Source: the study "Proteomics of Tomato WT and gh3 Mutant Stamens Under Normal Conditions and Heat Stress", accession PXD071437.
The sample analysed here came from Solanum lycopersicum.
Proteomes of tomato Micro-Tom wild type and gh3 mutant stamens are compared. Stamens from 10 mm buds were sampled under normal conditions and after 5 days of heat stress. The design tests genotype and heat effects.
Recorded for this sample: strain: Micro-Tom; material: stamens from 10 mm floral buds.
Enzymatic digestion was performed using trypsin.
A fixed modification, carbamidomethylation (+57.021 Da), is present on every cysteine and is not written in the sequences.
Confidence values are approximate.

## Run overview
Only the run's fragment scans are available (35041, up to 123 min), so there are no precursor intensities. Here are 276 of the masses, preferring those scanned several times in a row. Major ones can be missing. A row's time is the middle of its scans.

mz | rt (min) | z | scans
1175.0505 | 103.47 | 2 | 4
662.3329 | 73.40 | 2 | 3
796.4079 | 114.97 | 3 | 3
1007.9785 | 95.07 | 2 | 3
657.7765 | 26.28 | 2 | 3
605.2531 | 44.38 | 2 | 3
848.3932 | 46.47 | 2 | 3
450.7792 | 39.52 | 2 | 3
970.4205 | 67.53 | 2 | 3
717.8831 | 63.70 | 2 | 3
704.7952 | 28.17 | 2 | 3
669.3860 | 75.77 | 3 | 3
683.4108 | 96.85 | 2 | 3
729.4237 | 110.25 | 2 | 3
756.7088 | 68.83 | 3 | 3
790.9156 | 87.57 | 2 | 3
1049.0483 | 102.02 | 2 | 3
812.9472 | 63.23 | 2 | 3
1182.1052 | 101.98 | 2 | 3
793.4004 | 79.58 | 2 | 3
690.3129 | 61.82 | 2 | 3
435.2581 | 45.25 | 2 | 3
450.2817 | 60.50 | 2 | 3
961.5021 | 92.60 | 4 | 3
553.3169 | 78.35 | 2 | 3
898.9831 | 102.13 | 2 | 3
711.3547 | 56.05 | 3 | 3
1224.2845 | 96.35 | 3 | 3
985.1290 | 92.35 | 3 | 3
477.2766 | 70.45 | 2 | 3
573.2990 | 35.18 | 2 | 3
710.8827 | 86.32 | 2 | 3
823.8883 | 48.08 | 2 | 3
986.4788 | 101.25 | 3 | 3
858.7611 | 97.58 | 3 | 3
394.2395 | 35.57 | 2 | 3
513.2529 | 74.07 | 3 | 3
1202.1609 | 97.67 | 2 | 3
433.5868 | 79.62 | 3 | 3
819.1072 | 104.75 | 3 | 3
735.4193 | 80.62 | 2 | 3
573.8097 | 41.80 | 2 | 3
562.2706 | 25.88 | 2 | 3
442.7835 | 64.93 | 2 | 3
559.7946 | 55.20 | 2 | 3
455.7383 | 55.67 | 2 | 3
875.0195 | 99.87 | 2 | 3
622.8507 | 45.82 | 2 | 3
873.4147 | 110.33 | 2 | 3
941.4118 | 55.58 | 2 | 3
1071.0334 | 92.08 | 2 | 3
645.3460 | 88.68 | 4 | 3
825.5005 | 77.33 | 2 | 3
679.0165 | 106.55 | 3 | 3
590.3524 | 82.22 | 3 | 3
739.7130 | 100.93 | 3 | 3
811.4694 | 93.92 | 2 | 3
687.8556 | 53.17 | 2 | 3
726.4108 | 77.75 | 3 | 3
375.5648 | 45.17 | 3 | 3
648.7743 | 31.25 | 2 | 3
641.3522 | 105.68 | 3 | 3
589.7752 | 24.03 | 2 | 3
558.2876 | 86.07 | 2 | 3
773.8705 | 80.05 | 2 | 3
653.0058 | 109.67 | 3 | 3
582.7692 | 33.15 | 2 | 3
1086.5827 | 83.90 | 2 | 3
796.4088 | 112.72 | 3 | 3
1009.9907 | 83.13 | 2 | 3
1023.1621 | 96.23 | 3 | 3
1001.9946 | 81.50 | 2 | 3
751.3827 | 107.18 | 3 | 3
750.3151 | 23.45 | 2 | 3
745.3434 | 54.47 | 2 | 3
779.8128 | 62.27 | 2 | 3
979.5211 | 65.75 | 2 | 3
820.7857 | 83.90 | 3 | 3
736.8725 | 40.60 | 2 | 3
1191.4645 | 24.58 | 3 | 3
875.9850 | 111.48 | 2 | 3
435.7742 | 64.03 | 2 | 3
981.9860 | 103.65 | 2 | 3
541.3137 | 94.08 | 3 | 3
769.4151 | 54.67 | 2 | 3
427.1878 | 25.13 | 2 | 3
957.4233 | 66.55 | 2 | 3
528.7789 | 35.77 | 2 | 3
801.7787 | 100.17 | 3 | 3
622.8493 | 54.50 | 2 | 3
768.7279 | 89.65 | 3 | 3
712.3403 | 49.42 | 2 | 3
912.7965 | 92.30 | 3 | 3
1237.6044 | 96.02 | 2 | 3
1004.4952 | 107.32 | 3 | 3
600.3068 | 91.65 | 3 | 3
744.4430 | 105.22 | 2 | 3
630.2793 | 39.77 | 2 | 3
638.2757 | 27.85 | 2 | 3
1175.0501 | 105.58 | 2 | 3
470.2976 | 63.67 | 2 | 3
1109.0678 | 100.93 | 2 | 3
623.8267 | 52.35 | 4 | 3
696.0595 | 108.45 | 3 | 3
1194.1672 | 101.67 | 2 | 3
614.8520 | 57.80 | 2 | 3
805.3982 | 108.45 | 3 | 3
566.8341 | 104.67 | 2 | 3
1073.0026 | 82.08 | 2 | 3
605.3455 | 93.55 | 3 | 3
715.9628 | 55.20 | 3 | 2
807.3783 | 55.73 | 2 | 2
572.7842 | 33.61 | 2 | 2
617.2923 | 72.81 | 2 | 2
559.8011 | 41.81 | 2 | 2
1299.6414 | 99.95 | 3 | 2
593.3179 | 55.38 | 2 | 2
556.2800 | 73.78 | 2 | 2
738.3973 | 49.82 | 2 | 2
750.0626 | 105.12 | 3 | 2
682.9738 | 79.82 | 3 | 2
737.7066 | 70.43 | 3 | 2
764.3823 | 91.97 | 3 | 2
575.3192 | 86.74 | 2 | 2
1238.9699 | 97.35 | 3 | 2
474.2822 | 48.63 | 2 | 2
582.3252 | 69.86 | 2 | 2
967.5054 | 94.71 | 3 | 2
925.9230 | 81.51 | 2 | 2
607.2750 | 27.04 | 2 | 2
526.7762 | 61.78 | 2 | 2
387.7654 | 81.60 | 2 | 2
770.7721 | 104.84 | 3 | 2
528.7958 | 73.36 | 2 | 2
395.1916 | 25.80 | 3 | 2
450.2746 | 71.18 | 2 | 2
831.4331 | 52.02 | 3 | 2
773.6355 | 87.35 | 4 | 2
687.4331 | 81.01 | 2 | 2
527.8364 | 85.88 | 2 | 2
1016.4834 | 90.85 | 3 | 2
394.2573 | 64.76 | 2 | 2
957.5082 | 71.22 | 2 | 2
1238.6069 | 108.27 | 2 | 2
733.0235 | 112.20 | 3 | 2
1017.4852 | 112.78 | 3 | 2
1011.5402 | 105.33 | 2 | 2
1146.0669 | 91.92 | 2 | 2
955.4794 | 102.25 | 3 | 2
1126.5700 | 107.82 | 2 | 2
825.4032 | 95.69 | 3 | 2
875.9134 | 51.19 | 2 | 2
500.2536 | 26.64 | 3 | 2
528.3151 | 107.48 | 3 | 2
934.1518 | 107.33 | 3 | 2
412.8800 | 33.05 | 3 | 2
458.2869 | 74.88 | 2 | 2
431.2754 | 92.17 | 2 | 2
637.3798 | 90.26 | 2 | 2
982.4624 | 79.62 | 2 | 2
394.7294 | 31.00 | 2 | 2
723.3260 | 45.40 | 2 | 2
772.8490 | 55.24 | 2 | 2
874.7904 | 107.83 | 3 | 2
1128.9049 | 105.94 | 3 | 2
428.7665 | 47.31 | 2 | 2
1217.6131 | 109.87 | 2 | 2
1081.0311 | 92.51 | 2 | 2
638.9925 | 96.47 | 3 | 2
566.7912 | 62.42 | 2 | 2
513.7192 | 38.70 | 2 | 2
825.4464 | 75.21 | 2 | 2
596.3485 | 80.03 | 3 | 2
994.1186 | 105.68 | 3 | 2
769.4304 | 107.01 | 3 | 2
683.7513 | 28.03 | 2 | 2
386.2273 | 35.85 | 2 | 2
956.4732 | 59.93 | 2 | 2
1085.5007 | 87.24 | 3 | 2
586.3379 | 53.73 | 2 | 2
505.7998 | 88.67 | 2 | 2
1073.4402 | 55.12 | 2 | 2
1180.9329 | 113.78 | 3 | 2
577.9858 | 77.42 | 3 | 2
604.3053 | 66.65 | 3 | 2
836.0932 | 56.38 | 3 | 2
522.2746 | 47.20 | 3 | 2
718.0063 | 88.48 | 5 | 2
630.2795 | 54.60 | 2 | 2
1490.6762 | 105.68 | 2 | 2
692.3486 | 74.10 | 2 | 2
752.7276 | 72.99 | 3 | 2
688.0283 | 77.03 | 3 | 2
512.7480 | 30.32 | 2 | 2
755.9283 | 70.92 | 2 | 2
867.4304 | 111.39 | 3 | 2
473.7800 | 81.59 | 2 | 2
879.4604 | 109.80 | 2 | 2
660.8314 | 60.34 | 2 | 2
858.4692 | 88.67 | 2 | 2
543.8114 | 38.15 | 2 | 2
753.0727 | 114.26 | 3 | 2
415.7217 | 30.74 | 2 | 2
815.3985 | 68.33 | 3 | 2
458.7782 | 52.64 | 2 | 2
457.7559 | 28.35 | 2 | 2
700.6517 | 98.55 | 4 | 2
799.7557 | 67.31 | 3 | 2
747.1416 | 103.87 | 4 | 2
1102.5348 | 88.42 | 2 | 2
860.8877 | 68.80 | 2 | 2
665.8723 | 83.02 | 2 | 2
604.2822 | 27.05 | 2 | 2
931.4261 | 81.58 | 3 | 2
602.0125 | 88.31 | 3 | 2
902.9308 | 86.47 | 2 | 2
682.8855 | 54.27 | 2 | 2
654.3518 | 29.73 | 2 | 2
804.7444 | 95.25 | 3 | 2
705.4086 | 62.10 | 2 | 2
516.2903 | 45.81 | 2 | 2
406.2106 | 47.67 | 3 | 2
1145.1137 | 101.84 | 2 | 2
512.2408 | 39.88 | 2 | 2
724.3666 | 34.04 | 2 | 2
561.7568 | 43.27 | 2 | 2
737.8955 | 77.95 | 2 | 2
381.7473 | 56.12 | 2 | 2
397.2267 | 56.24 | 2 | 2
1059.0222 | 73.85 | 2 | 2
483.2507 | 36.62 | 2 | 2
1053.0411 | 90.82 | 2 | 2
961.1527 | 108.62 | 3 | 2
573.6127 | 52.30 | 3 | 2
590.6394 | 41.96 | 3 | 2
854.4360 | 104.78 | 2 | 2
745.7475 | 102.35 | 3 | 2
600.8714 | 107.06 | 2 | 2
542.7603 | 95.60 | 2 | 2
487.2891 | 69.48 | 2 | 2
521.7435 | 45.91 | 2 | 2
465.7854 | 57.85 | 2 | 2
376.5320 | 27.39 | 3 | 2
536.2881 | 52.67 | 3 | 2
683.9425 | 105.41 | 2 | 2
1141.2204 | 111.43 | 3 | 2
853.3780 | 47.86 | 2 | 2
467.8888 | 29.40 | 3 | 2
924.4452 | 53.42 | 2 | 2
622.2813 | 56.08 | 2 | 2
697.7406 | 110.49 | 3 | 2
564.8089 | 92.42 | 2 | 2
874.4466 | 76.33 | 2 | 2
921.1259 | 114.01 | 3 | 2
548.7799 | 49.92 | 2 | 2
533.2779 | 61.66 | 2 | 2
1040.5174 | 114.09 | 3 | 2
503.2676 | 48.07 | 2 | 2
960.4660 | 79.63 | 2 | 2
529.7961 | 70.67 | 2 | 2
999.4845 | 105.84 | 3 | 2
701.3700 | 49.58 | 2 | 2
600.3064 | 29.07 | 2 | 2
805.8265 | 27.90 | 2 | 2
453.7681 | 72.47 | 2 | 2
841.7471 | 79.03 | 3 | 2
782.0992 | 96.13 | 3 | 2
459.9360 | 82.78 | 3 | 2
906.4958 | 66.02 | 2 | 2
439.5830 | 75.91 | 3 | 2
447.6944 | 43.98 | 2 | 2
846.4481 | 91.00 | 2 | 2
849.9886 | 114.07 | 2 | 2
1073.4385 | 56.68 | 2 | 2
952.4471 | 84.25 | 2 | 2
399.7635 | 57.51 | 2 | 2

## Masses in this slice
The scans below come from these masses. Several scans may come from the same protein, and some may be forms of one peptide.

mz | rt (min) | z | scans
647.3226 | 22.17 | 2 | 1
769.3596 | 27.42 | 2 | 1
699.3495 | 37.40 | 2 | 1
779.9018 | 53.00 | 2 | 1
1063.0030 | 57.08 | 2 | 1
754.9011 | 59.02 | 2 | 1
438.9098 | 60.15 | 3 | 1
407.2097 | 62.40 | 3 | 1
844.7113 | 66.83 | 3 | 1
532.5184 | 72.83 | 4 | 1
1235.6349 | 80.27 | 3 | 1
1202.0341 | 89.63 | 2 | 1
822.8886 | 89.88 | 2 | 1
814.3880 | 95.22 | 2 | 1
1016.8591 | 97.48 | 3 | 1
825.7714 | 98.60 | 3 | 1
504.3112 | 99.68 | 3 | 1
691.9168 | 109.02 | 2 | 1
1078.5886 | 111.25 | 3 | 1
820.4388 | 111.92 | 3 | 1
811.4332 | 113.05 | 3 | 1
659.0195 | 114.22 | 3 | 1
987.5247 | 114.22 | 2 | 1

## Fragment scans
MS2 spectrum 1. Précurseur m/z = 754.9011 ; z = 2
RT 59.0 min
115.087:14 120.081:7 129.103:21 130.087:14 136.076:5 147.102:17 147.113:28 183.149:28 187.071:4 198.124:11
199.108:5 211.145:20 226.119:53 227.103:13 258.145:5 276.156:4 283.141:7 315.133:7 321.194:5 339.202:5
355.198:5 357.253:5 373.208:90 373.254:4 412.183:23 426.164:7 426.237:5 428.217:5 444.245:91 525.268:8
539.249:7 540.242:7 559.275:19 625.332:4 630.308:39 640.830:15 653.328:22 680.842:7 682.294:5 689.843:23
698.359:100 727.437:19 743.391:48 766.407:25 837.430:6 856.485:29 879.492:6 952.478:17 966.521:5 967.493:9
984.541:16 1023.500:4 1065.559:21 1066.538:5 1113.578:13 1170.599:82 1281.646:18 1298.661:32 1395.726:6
Ions assigned: y1+ = 147.113, y2+ = 276.156, y3+ = 373.208, y4+ = 444.245, y5+ = 559.275, y6+ = 630.308, y7+ = 743.391, y8+ = 856.485, y9+ = 984.541, y10+ = 1113.578, y11+ = 1170.599, y12+ = 1298.661, y13+ = 1395.726, y13++ = 698.359, b2+ = 211.145, b3+ = 339.202, b5+ = 525.268, b6+ = 653.328, b7+ = 766.407, b8+ = 879.492, b10+ = 1065.559, y1-H2O+ = 129.103, y1-NH3+ = 130.087, y2-H2O+ = 258.145, y3-H2O+ = 355.198, y4-H2O+ = 426.237, y9-H2O+ = 966.521, y9-NH3+ = 967.493, y12-NH3+ = 1281.646, y12-H2O++ = 640.830, y13-NH3++ = 689.843, b3-H2O+ = 321.194, a2+ = 183.149, a6+ = 625.332, internal GE = 187.071, internal PQ-CO = 198.124, internal PE-CO = 199.108, internal PQ = 226.119, internal PE = 227.103, internal PQG = 283.141, internal PQGE = 412.183, internal GEQL = 428.217, internal PQGEQ = 540.242
Suggested sequence: LPQGEQLLADAPEK
Certainty: near certain
Also possible: -

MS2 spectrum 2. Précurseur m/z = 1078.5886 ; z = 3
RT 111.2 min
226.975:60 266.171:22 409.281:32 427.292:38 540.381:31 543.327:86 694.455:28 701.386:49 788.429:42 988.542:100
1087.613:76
Ions assigned: y5+ = 543.327, y8+ = 788.429, y10+ = 988.542, y11+ = 1087.613, b4+ = 427.292, b5+ = 540.381, b4-H2O+ = 409.281
Suggested sequence: IIISLLTAPSAAVTYECAGTLVSLSSAPSAIR as its M+1 isotope
Certainty: toss-up
Also possible: -

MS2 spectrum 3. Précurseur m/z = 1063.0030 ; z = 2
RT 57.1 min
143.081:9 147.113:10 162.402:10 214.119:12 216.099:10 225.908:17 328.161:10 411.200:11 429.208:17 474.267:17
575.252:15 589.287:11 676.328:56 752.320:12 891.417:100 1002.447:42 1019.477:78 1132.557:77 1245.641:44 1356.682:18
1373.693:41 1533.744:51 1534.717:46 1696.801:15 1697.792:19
Ions assigned: y1+ = 147.113, y4+ = 474.267, y5+ = 589.287, y6+ = 676.328, y8+ = 891.417, y9+ = 1019.477, y10+ = 1132.557, y11+ = 1245.641, y12+ = 1373.693, y13+ = 1533.744, y14+ = 1696.801, b2+ = 143.081, b3+ = 214.119, b4+ = 328.161, b5+ = 429.208, y9-NH3+ = 1002.447, y12-NH3+ = 1356.682, b5-H2O+ = 411.200, b6-NH3+ = 575.252, internal NT = 216.099, y14+ isotope = 1697.792
Suggested sequence: AAANTYCQLLQSQSDNNVK
Certainty: near certain
Also possible: -

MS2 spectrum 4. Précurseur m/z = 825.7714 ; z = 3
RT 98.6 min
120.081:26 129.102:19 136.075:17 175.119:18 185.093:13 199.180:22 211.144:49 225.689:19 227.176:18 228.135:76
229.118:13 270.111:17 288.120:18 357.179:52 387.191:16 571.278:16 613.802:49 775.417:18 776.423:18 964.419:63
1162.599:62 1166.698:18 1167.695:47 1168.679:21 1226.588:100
Ions assigned: y1+ = 175.119, y10+ = 1226.588, y10++ = 613.802, y13++ = 775.417, b2+ = 228.135, b3+ = 357.179, b5+ = 571.278, y10-CH4SO+ = 1162.599, internal PS = 185.093, internal II-CO = 199.180, internal PL = 211.144, internal II = 227.176, internal EV = 229.118
Suggested sequence: LNEVDIIEPLIPSIM[+15.9949]NNLEHR
Certainty: very likely
Also possible: -

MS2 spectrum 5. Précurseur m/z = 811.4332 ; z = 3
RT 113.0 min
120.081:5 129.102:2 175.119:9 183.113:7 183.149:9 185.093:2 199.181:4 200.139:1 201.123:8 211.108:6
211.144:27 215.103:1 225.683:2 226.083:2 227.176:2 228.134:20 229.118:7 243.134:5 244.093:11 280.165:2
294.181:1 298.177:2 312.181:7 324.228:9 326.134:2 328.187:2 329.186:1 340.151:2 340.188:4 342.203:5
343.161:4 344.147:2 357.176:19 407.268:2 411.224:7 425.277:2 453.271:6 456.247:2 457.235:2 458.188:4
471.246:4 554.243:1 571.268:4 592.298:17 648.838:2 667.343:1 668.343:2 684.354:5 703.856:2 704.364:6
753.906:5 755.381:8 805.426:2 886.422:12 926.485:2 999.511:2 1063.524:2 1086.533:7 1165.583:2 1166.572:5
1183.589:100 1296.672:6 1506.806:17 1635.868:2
Ions assigned: y1+ = 175.119, y2+ = 312.181, y5+ = 668.343, y6+ = 755.381, y7+ = 886.422, y8+ = 999.511, y9+ = 1086.533, y10+ = 1183.589, y10++ = 592.298, y11+ = 1296.672, y11++ = 648.838, y13+ = 1506.806, y13++ = 753.906, y14+ = 1635.868, b2+ = 228.134, b3+ = 357.176, b4+ = 456.247, b5+ = 571.268, b6+ = 684.354, b8+ = 926.485, y10-H2O+ = 1165.583, y10-NH3+ = 1166.572, b2-NH3+ = 211.108, b3-NH3+ = 340.151, b5-NH3+ = 554.243, a2+ = 200.139, a3+ = 329.186, p-H2O+++ = 805.426, internal SI-H2O = 183.113, internal PL-CO = 183.149, internal PS = 185.093, internal II-CO = 199.181, internal SI = 201.123, internal PL = 211.144, internal VD = 215.103, internal NE-H2O = 226.083, internal II = 227.176, internal EV = 229.118, internal IE = 243.134, internal NE = 244.093, internal IPS-H2O = 280.165, internal IPS = 298.177, internal PLI = 324.228, internal EVD-H2O = 326.134, internal VDI = 328.187, internal IEP = 340.188, internal DII = 342.203, internal NEV = 343.161, internal EVD = 344.147, internal IIEP = 453.271, internal NEVD = 458.188, internal DIIE = 471.246
Suggested sequence: LNEVDIIEPLIPSIMSNLEHR
Certainty: near certain
Also possible: -

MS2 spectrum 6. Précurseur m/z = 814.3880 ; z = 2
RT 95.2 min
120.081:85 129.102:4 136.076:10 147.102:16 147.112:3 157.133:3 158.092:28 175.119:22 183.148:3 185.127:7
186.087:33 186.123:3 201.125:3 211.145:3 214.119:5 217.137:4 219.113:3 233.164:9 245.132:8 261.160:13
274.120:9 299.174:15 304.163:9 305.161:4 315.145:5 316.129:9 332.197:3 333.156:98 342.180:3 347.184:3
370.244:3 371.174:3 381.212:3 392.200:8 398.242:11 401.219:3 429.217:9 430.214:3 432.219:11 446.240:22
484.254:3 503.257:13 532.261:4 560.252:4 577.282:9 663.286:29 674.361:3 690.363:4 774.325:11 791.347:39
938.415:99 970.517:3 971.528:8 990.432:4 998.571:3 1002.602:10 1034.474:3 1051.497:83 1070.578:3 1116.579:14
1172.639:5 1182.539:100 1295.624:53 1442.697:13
Ions assigned: y1+ = 175.119, y2+ = 304.163, y3+ = 432.219, y4+ = 503.257, y5+ = 663.286, y6+ = 791.347, y7+ = 938.415, y8+ = 1051.497, y9+ = 1182.539, y10+ = 1295.624, y11+ = 1442.697, b2+ = 186.087, b3+ = 333.156, b4+ = 446.240, b5+ = 577.282, b6+ = 690.363, y6-NH3+ = 774.325, y8-NH3+ = 1034.474, b3-H2O+ = 315.145, b3-NH3+ = 316.129, b4-NH3+ = 429.217, b5-NH3+ = 560.252, a2+ = 158.092, a3+ = 305.161, internal LM-CO = 217.137, internal AF = 219.113, internal FL-CO = 233.164, internal LM = 245.132, internal FL = 261.160, internal AFL = 332.197, internal FLM = 392.200, immonium F = 120.081
Suggested sequence: NAFLMLFQCAQER
Certainty: near certain
Also possible: -

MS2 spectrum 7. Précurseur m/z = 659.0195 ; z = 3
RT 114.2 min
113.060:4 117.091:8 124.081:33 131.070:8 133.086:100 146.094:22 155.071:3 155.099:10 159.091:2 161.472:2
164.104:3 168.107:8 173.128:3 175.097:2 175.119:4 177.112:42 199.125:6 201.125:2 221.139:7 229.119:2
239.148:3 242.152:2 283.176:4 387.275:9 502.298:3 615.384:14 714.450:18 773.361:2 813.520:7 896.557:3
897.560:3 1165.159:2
Ions assigned: y1+ = 175.119, y3+ = 387.275, y4+ = 502.298, y5+ = 615.384, y6+ = 714.450, y7+ = 813.520, y8-CH4SO+ = 896.557, immonium W = 159.091, y8-CH4SO+ isotope = 897.560
Suggested sequence: VSDWGDLLQM[+15.9949]VVLDLVR as its M+1 isotope
Certainty: very likely
Also possible: -

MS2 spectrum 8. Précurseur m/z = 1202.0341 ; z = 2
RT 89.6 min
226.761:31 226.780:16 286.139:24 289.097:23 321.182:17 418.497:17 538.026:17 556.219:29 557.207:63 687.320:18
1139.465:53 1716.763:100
Ions assigned: y3+ = 321.182, y11+ = 1139.465, y16+ = 1716.763, b2+ = 289.097, b6+ = 687.320, b5-H2O+ = 556.219, b5-NH3+ = 557.207, internal LGD = 286.139
Suggested sequence: QCLGDLPFFSVSEESEAADSSK
Certainty: toss-up
Also possible: -

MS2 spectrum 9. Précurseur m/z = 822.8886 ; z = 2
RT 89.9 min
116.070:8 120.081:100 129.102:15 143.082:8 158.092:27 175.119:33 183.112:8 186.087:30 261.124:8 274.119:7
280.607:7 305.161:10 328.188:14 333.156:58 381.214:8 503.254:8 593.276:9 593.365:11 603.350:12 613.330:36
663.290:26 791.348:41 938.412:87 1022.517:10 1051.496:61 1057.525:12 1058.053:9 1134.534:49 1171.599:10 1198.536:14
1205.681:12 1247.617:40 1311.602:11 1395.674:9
Ions assigned: y1+ = 175.119, y4+ = 503.254, y5+ = 663.290, y6+ = 791.348, y7+ = 938.412, y8+ = 1051.496, y9+ = 1198.536, y10+ = 1311.602, b2+ = 186.087, b3+ = 333.156, b5+ = 593.276, y9-CH4SO+ = 1134.534, y10-CH4SO+ = 1247.617, a2+ = 158.092, a3+ = 305.161, internal LM[+15.9949] = 261.124, immonium F = 120.081
Suggested sequence: NAFLM[+15.9949]LFQCAQER as its M+1 isotope
Certainty: near certain
Also possible: -

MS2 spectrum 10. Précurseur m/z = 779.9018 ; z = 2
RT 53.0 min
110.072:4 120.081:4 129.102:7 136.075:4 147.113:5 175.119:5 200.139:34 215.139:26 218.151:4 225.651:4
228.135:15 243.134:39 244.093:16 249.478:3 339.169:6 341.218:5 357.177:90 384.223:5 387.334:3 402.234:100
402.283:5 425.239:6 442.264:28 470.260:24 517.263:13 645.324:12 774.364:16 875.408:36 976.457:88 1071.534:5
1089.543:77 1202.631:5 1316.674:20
Ions assigned: y1+ = 147.113, y2+ = 218.151, y4+ = 402.234, y5+ = 517.263, y6+ = 645.324, y7+ = 774.364, y8+ = 875.408, y9+ = 976.457, y10+ = 1089.543, y11+ = 1202.631, y12+ = 1316.674, b2+ = 243.134, b3+ = 357.177, b4+ = 470.260, y1-H2O+ = 129.102, y2-H2O+ = 200.139, y4-H2O+ = 384.223, y10-H2O+ = 1071.534, b3-H2O+ = 339.169, a2+ = 215.139, a4+ = 442.264, internal NL = 228.135, internal EN = 244.093, internal NLL = 341.218
Suggested sequence: IENLLTTEQDPSAK
Certainty: toss-up
Also possible: IENILTTEQDPSAK - toss-up
The I/L forms fit the peaks equally well.

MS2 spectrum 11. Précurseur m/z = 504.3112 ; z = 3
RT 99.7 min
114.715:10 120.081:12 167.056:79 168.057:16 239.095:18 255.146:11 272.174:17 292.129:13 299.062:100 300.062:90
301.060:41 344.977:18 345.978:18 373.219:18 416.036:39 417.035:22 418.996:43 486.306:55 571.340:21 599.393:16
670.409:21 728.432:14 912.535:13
Ions assigned: y2+ = 272.174, y3+ = 373.219, y4+ = 486.306, y5+ = 599.393, y6+ = 728.432, b5+ = 571.340, b6+ = 670.409, b8+ = 912.535, y2-NH3+ = 255.146
Suggested sequence: KTLDIVLELITPR
Certainty: near certain
Also possible: -

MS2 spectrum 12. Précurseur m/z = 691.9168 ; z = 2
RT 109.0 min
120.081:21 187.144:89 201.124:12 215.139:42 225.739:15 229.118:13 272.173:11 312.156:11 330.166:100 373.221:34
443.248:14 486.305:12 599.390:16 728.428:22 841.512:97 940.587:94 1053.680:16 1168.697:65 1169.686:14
Against scan 11, the neutral mass is about 128.09 Da lighter. Shared peaks include scan 11's y2+, y3+, y4+, y5+ and y6+. Shifted by that mass: scan 11's b5+ to 443.248 (b4+ here).
Ions assigned: y2+ = 272.173, y3+ = 373.221, y4+ = 486.305, y5+ = 599.390, y6+ = 728.428, y7+ = 841.512, y8+ = 940.587, y9+ = 1053.680, y10+ = 1168.697, b2+ = 215.139, b3+ = 330.166, b4+ = 443.248, b3-H2O+ = 312.156, a2+ = 187.144, internal LD-CO = 201.124, internal LD = 229.118
Suggested sequence: TLDIVLELITPR
Certainty: near certain
Also possible: -

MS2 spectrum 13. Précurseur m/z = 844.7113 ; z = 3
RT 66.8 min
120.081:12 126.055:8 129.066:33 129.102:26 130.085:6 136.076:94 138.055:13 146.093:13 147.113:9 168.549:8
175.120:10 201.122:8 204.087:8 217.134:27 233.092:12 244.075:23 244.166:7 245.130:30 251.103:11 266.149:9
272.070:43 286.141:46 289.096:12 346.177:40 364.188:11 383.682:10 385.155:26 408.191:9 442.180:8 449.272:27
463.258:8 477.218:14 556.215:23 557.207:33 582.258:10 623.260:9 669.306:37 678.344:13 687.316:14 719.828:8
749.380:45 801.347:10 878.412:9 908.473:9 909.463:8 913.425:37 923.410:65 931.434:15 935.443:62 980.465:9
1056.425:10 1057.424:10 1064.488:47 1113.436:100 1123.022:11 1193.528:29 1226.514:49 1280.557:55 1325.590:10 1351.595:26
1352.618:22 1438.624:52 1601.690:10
Ions assigned: y1+ = 147.113, y4+ = 449.272, y6+ = 678.344, y7+ = 749.380, y8+ = 878.412, y9+ = 935.443, y10+ = 1064.488, y11+ = 1193.528, y12+ = 1280.557, y13+ = 1351.595, y14+ = 1438.624, y15+ = 1601.690, y15++ = 801.347, y17++ = 923.410, b2+ = 289.096, b6+ = 687.316, b8+ = 931.434, y1-H2O+ = 129.102, y1-NH3+ = 130.085, b2-NH3+ = 272.070, b3-NH3+ = 385.155, b4-NH3+ = 442.180, b5-H2O+ = 556.215, b5-NH3+ = 557.207, b6-H2O+ = 669.306, b8-H2O+ = 913.425, internal PF-CO = 217.134, internal PF = 245.130, internal LGD = 286.141, internal PFY = 408.191, immonium F = 120.081, immonium Y = 136.076
Suggested sequence: QCLGDLPFYSASEEGEANDSSKK
Certainty: near certain
Also possible: -
Looks chimeric with: YSIVIGGDNFGCGSSR/2 at m/z 844.89, with y1+ = 175.120, b2+ = 251.103, b3+ = 364.188, b4+ = 463.258, y6+ = 623.260, y11+ = 1113.436, y12+ = 1226.514, y13+ = 1325.590

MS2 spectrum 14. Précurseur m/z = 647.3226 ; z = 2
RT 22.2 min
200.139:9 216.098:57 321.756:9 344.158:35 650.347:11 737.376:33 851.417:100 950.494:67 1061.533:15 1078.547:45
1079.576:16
Ions assigned: y6+ = 650.347, y7+ = 737.376, y8+ = 851.417, y9+ = 950.494, y10+ = 1078.547, b2+ = 216.098, b3+ = 344.158, y10-NH3+ = 1061.533
Suggested sequence: SQQVNSTTVSSR
Certainty: very likely
Also possible: -

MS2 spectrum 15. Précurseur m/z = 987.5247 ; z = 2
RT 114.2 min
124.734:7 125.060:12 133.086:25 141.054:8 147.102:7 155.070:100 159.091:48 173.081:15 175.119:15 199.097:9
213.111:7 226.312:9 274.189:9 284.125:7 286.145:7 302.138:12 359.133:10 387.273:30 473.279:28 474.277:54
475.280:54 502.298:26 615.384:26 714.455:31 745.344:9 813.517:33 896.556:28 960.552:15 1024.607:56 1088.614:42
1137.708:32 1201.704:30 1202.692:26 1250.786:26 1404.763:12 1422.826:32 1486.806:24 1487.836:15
Ions assigned: y1+ = 175.119, y2+ = 274.189, y3+ = 387.273, y4+ = 502.298, y5+ = 615.384, y6+ = 714.455, y7+ = 813.517, y8+ = 960.552, y9+ = 1088.614, y10+ = 1201.704, y13+ = 1486.806, b3+ = 302.138, y8-CH4SO+ = 896.556, y10-CH4SO+ = 1137.708, y11-CH4SO+ = 1250.786, y13-CH4SO+ = 1422.826, b3-H2O+ = 284.125, internal DWG = 359.133, immonium W = 159.091
Suggested sequence: VSDWGDLLQM[+15.9949]VVLDLVR
Certainty: near certain
Also possible: -

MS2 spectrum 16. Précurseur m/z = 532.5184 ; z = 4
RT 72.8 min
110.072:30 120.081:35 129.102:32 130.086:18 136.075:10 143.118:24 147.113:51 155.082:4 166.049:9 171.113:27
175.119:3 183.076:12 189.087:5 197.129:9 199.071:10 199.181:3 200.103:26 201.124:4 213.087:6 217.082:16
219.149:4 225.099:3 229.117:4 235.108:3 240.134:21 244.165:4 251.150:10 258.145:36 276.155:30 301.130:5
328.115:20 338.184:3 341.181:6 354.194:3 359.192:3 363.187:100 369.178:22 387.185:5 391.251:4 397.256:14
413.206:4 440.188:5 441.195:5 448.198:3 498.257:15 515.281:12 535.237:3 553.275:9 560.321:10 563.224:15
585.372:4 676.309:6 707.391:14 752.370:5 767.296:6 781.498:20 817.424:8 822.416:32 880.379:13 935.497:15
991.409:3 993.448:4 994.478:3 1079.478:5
Ions assigned: y1+ = 147.113, y3+ = 397.256, y4+ = 560.321, y5+ = 707.391, y5++ = 354.194, y6+ = 822.416, y7+ = 935.497, b2+ = 200.103, b7+ = 752.370, b10+ = 1079.478, y1-H2O+ = 129.102, y1-NH3+ = 130.086, b2-NH3+ = 183.076, internal PDD = 328.115, internal ISH = 338.184, internal SHSQ = 440.188, internal PDDL = 441.195, internal FYH = 448.198, internal DFYH = 563.224, immonium H = 110.072, immonium F = 120.081, immonium Y = 136.075
Suggested sequence: AQISHSQPDDLIDFYHLK
Certainty: near certain
Also possible: -

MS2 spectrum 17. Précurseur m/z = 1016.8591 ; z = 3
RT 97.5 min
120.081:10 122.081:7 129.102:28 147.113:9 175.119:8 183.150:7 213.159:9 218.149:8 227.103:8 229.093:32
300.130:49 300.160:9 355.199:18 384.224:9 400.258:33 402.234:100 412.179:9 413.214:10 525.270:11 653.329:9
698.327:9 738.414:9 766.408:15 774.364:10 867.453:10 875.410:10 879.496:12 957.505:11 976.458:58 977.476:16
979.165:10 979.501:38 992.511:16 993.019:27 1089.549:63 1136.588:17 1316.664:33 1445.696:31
Relative to scan 1, the neutral mass is about 1539.77 Da heavier. Recurring here: that scan's b5+, b6+, b7+, b8+ and y1+.
Ions assigned: y1+ = 147.113, y2+ = 218.149, y4+ = 402.234, y7+ = 774.364, y8+ = 875.410, y9+ = 976.458, y10+ = 1089.549, y12+ = 1316.664, y13+ = 1445.696, y18++ = 992.511, y27+++ = 979.165, b5+ = 525.270, b6+ = 653.329, b7+ = 766.408, b8+ = 879.496, b11+ = 1136.588, y1-H2O+ = 129.102, y4-H2O+ = 384.224, a2+ = 183.150, a7+ = 738.414, internal PE = 227.103, internal PEK = 355.199, y18++ isotope = 993.019
Suggested sequence: LPQGEQLLADAPEKIENILTTEQDPSAK
Certainty: near certain
Also possible: -

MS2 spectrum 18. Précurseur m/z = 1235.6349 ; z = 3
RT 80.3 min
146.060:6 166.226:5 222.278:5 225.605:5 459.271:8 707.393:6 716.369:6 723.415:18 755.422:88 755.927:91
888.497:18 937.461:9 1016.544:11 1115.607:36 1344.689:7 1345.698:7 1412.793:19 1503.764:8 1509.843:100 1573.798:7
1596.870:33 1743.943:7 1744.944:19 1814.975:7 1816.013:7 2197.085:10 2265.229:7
Ions assigned: y4+ = 459.271, y9+ = 888.497, y10+ = 1016.544, y14+ = 1412.793, y15+ = 1509.843, y15++ = 755.422, y16+ = 1596.870, y17+ = 1743.943, y18+ = 1814.975, b7+ = 723.415, b13+ = 1344.689, b14++ = 716.369, b16+ = 1573.798, b19-NH3++ = 937.461, y15++ isotope = 755.927, b13+ isotope = 1345.698
Suggested sequence: RPAVLADGTYATQSAASETAFSPPTVVQGSLTAGNLR
Certainty: very likely
Also possible: -

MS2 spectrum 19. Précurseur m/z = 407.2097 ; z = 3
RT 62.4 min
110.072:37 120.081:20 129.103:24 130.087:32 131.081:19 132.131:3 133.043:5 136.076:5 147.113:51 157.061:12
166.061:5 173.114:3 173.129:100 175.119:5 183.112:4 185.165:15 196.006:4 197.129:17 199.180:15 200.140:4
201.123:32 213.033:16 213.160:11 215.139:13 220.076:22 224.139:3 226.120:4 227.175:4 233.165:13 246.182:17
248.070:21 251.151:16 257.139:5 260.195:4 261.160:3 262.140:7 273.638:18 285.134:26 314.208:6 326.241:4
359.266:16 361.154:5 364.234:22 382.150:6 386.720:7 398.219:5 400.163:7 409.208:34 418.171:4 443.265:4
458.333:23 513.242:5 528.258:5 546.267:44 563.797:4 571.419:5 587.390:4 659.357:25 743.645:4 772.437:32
Ions assigned: y1+ = 147.113, y2+ = 262.140, y3+ = 409.208, y4+ = 546.267, y4++ = 273.638, y5+ = 659.357, y6+ = 772.437, y6++ = 386.720, y7++ = 443.265, b2+ = 248.070, y1-H2O+ = 129.103, y1-NH3+ = 130.087, y4-H2O+ = 528.258, a2+ = 220.076, internal SL-CO = 173.129, internal SL-H2O = 183.112, internal LL-CO = 199.180, internal SL = 201.123, internal LL = 227.175, internal IH = 251.151, internal HF-CO = 257.139, internal HF = 285.134, internal SLL = 314.208, internal CSL = 361.154, internal LIH = 364.234, internal IHF = 398.219, internal HFD = 400.163, internal IHFD = 513.242, immonium H = 110.072, immonium F = 120.081, immonium C(cam) = 133.043
Suggested sequence: SCSLLIHFDK
Certainty: near certain
Also possible: -

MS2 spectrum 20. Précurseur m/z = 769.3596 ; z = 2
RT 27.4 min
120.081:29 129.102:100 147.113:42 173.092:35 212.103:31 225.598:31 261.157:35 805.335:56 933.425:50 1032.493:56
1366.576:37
Ions assigned: y1+ = 147.113, y2+ = 261.157, y7+ = 805.335, y8+ = 933.425, y9+ = 1032.493, b2+ = 173.092, y1-H2O+ = 129.102, b3-H2O+ = 212.103, immonium F = 120.081
Suggested sequence: ATGEFVKDENDANK
Certainty: very likely
Also possible: -

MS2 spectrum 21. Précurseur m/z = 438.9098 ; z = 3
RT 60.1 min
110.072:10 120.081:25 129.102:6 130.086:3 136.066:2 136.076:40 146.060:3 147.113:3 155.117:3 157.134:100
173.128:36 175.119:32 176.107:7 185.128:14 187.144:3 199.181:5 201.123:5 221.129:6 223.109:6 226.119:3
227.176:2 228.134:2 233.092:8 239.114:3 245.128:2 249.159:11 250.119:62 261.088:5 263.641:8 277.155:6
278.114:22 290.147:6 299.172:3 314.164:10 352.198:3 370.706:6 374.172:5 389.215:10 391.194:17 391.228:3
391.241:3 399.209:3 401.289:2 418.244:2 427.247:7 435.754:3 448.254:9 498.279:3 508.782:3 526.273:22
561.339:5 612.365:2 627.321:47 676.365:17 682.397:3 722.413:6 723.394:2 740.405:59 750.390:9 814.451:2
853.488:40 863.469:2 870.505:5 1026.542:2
Ions assigned: y1+ = 175.119, y2+ = 290.147, y3+ = 389.215, y4+ = 526.273, y4++ = 263.641, y5+ = 627.321, y5++ = 314.164, y6+ = 740.405, y6++ = 370.706, y7+ = 853.488, y7++ = 427.247, y8++ = 508.782, b2+ = 185.128, b3+ = 299.172, y7-H2O++ = 418.244, a2+ = 157.134, internal LL-CO = 199.181, internal LL = 227.176, internal IN = 228.134, internal TH = 239.114, internal YL-CO = 249.159, internal NY-CO = 250.119, internal YL = 277.155, internal NY = 278.114, internal LTH = 352.198, immonium H = 110.072, immonium Y = 136.076
Suggested sequence: AINYLLTHVDR
Certainty: near certain
Also possible: -

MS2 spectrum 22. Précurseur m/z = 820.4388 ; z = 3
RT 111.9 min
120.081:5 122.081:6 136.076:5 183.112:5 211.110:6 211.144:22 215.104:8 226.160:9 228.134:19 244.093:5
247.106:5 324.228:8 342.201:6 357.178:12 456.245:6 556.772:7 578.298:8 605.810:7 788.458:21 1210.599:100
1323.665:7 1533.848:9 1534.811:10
Relative to scan 4, the neutral mass is about 16.00 Da lighter. Recurring here: scan 4's b2+ and b3+. Shifted by that mass, divided by the ion's charge: scan 4's y10+ to 1210.599, y10++ to 605.810.
Ions assigned: y10+ = 1210.599, y10++ = 605.810, y11+ = 1323.665, y13+ = 1533.848, b2+ = 228.134, b3+ = 357.178, b4+ = 456.245, b2-NH3+ = 211.110, internal PL = 211.144, internal VD = 215.104, internal NE = 244.093, internal PLI = 324.228, internal DII = 342.201
Suggested sequence: LNEVDIIEPLIPSIMNNLEHR
Certainty: very likely
Also possible: -

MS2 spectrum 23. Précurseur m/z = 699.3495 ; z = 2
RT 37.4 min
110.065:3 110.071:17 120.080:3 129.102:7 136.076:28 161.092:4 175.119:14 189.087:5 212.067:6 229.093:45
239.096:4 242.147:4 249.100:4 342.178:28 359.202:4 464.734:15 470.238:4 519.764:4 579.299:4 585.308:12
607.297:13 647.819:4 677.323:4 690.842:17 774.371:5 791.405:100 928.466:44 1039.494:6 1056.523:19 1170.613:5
Ions assigned: y1+ = 175.119, y6+ = 791.405, y7+ = 928.466, y7++ = 464.734, y8+ = 1056.523, y9++ = 585.308, b2+ = 229.093, b3+ = 342.178, b4+ = 470.238, b5+ = 607.297, y5-NH3+ = 677.323, y8-NH3+ = 1039.494, y8-H2O++ = 519.764, b2-NH3+ = 212.067, a5+ = 579.299, p-NH3++ = 690.842, immonium H = 110.071, immonium Y = 136.076
Suggested sequence: NNLQHPNEYLR
Certainty: toss-up
Also possible: NNLQHPNEYIR - toss-up
The I/L forms fit the peaks equally well.

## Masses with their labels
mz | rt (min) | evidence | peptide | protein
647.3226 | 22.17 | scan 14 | SQQVNSTTVSSR | Coatomer subunit beta (A0A3Q7IMC4)
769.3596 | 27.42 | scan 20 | ATGEFVKDENDANK | a variant or close relative of Coatomer subunit beta (A0A3Q7IMC4)
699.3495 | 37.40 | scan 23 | NNLQHPNEYLR (I or L uncertain) | Coatomer subunit beta (A0A3Q7IMC4)
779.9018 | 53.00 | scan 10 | IENLLTTEQDPSAK (I or L uncertain) | Coatomer subunit beta (A0A3Q7IMC4)
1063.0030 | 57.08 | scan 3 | AAANTYCQLLQSQSDNNVK | Coatomer subunit beta (A0A3Q7IMC4)
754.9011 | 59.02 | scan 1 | LPQGEQLLADAPEK | Coatomer subunit beta (A0A3Q7IMC4)
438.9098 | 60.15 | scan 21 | AINYLLTHVDR | Coatomer subunit beta (A0A3Q7IMC4)
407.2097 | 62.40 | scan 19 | SCSLLIHFDK | Coatomer subunit beta (A0A3Q7IMC4)
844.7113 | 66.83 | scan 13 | QCLGDLPFYSASEEGEANDSSKK | Coatomer subunit beta (A0A3Q7IMC4)
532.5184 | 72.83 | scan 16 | AQISHSQPDDLIDFYHLK | Coatomer subunit beta (A0A3Q7IMC4)
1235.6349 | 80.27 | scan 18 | RPAVLADGTYATQSAASETAFSPPTVVQGSLTAGNLR | Coatomer subunit beta (A0A3Q7IMC4)
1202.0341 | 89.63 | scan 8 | QCLGDLPFFSVSEESEAADSSK (uncertain) | a variant or close relative of Coatomer subunit beta (A0A3Q7IMC4), if the peptide is right
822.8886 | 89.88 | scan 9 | NAFLM[+15.9949]LFQCAQER as its M+1 isotope | Coatomer subunit beta (A0A3Q7IMC4)
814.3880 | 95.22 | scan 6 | NAFLMLFQCAQER | Coatomer subunit beta (A0A3Q7IMC4)
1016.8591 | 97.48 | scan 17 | LPQGEQLLADAPEKIENILTTEQDPSAK | Coatomer subunit beta (A0A3Q7IMC4)
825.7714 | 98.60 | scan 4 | LNEVDIIEPLIPSIM[+15.9949]NNLEHR | a variant or close relative of Coatomer subunit beta (A0A3Q7IMC4)
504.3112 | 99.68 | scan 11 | KTLDIVLELITPR | Coatomer subunit beta (A0A3Q7IMC4)
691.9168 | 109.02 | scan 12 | TLDIVLELITPR | Coatomer subunit beta (A0A3Q7IMC4)
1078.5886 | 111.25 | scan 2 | IIISLLTAPSAAVTYECAGTLVSLSSAPSAIR as its M+1 isotope (uncertain) | a variant or close relative of Coatomer subunit beta (A0A3Q7IMC4), if the peptide is right
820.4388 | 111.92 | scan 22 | LNEVDIIEPLIPSIMNNLEHR | a variant or close relative of Coatomer subunit beta (A0A3Q7IMC4)
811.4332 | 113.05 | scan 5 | LNEVDIIEPLIPSIMSNLEHR | Coatomer subunit beta (A0A3Q7IMC4)
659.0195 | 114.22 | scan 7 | VSDWGDLLQM[+15.9949]VVLDLVR as its M+1 isotope | Coatomer subunit beta (A0A3Q7IMC4)
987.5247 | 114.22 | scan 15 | VSDWGDLLQM[+15.9949]VVLDLVR | Coatomer subunit beta (A0A3Q7IMC4)

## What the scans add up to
- Scans 1, 3, 4, 5, 6, 7, 9, 10, 11, 12, 13, 14, 15, 16, 17, 18, 19, 20, 21, 22 and 23: 18 peptides of Coatomer subunit beta (LOC101248531, A0A3Q7IMC4) or of its close relatives. Scans 2 and 8 may belong here too.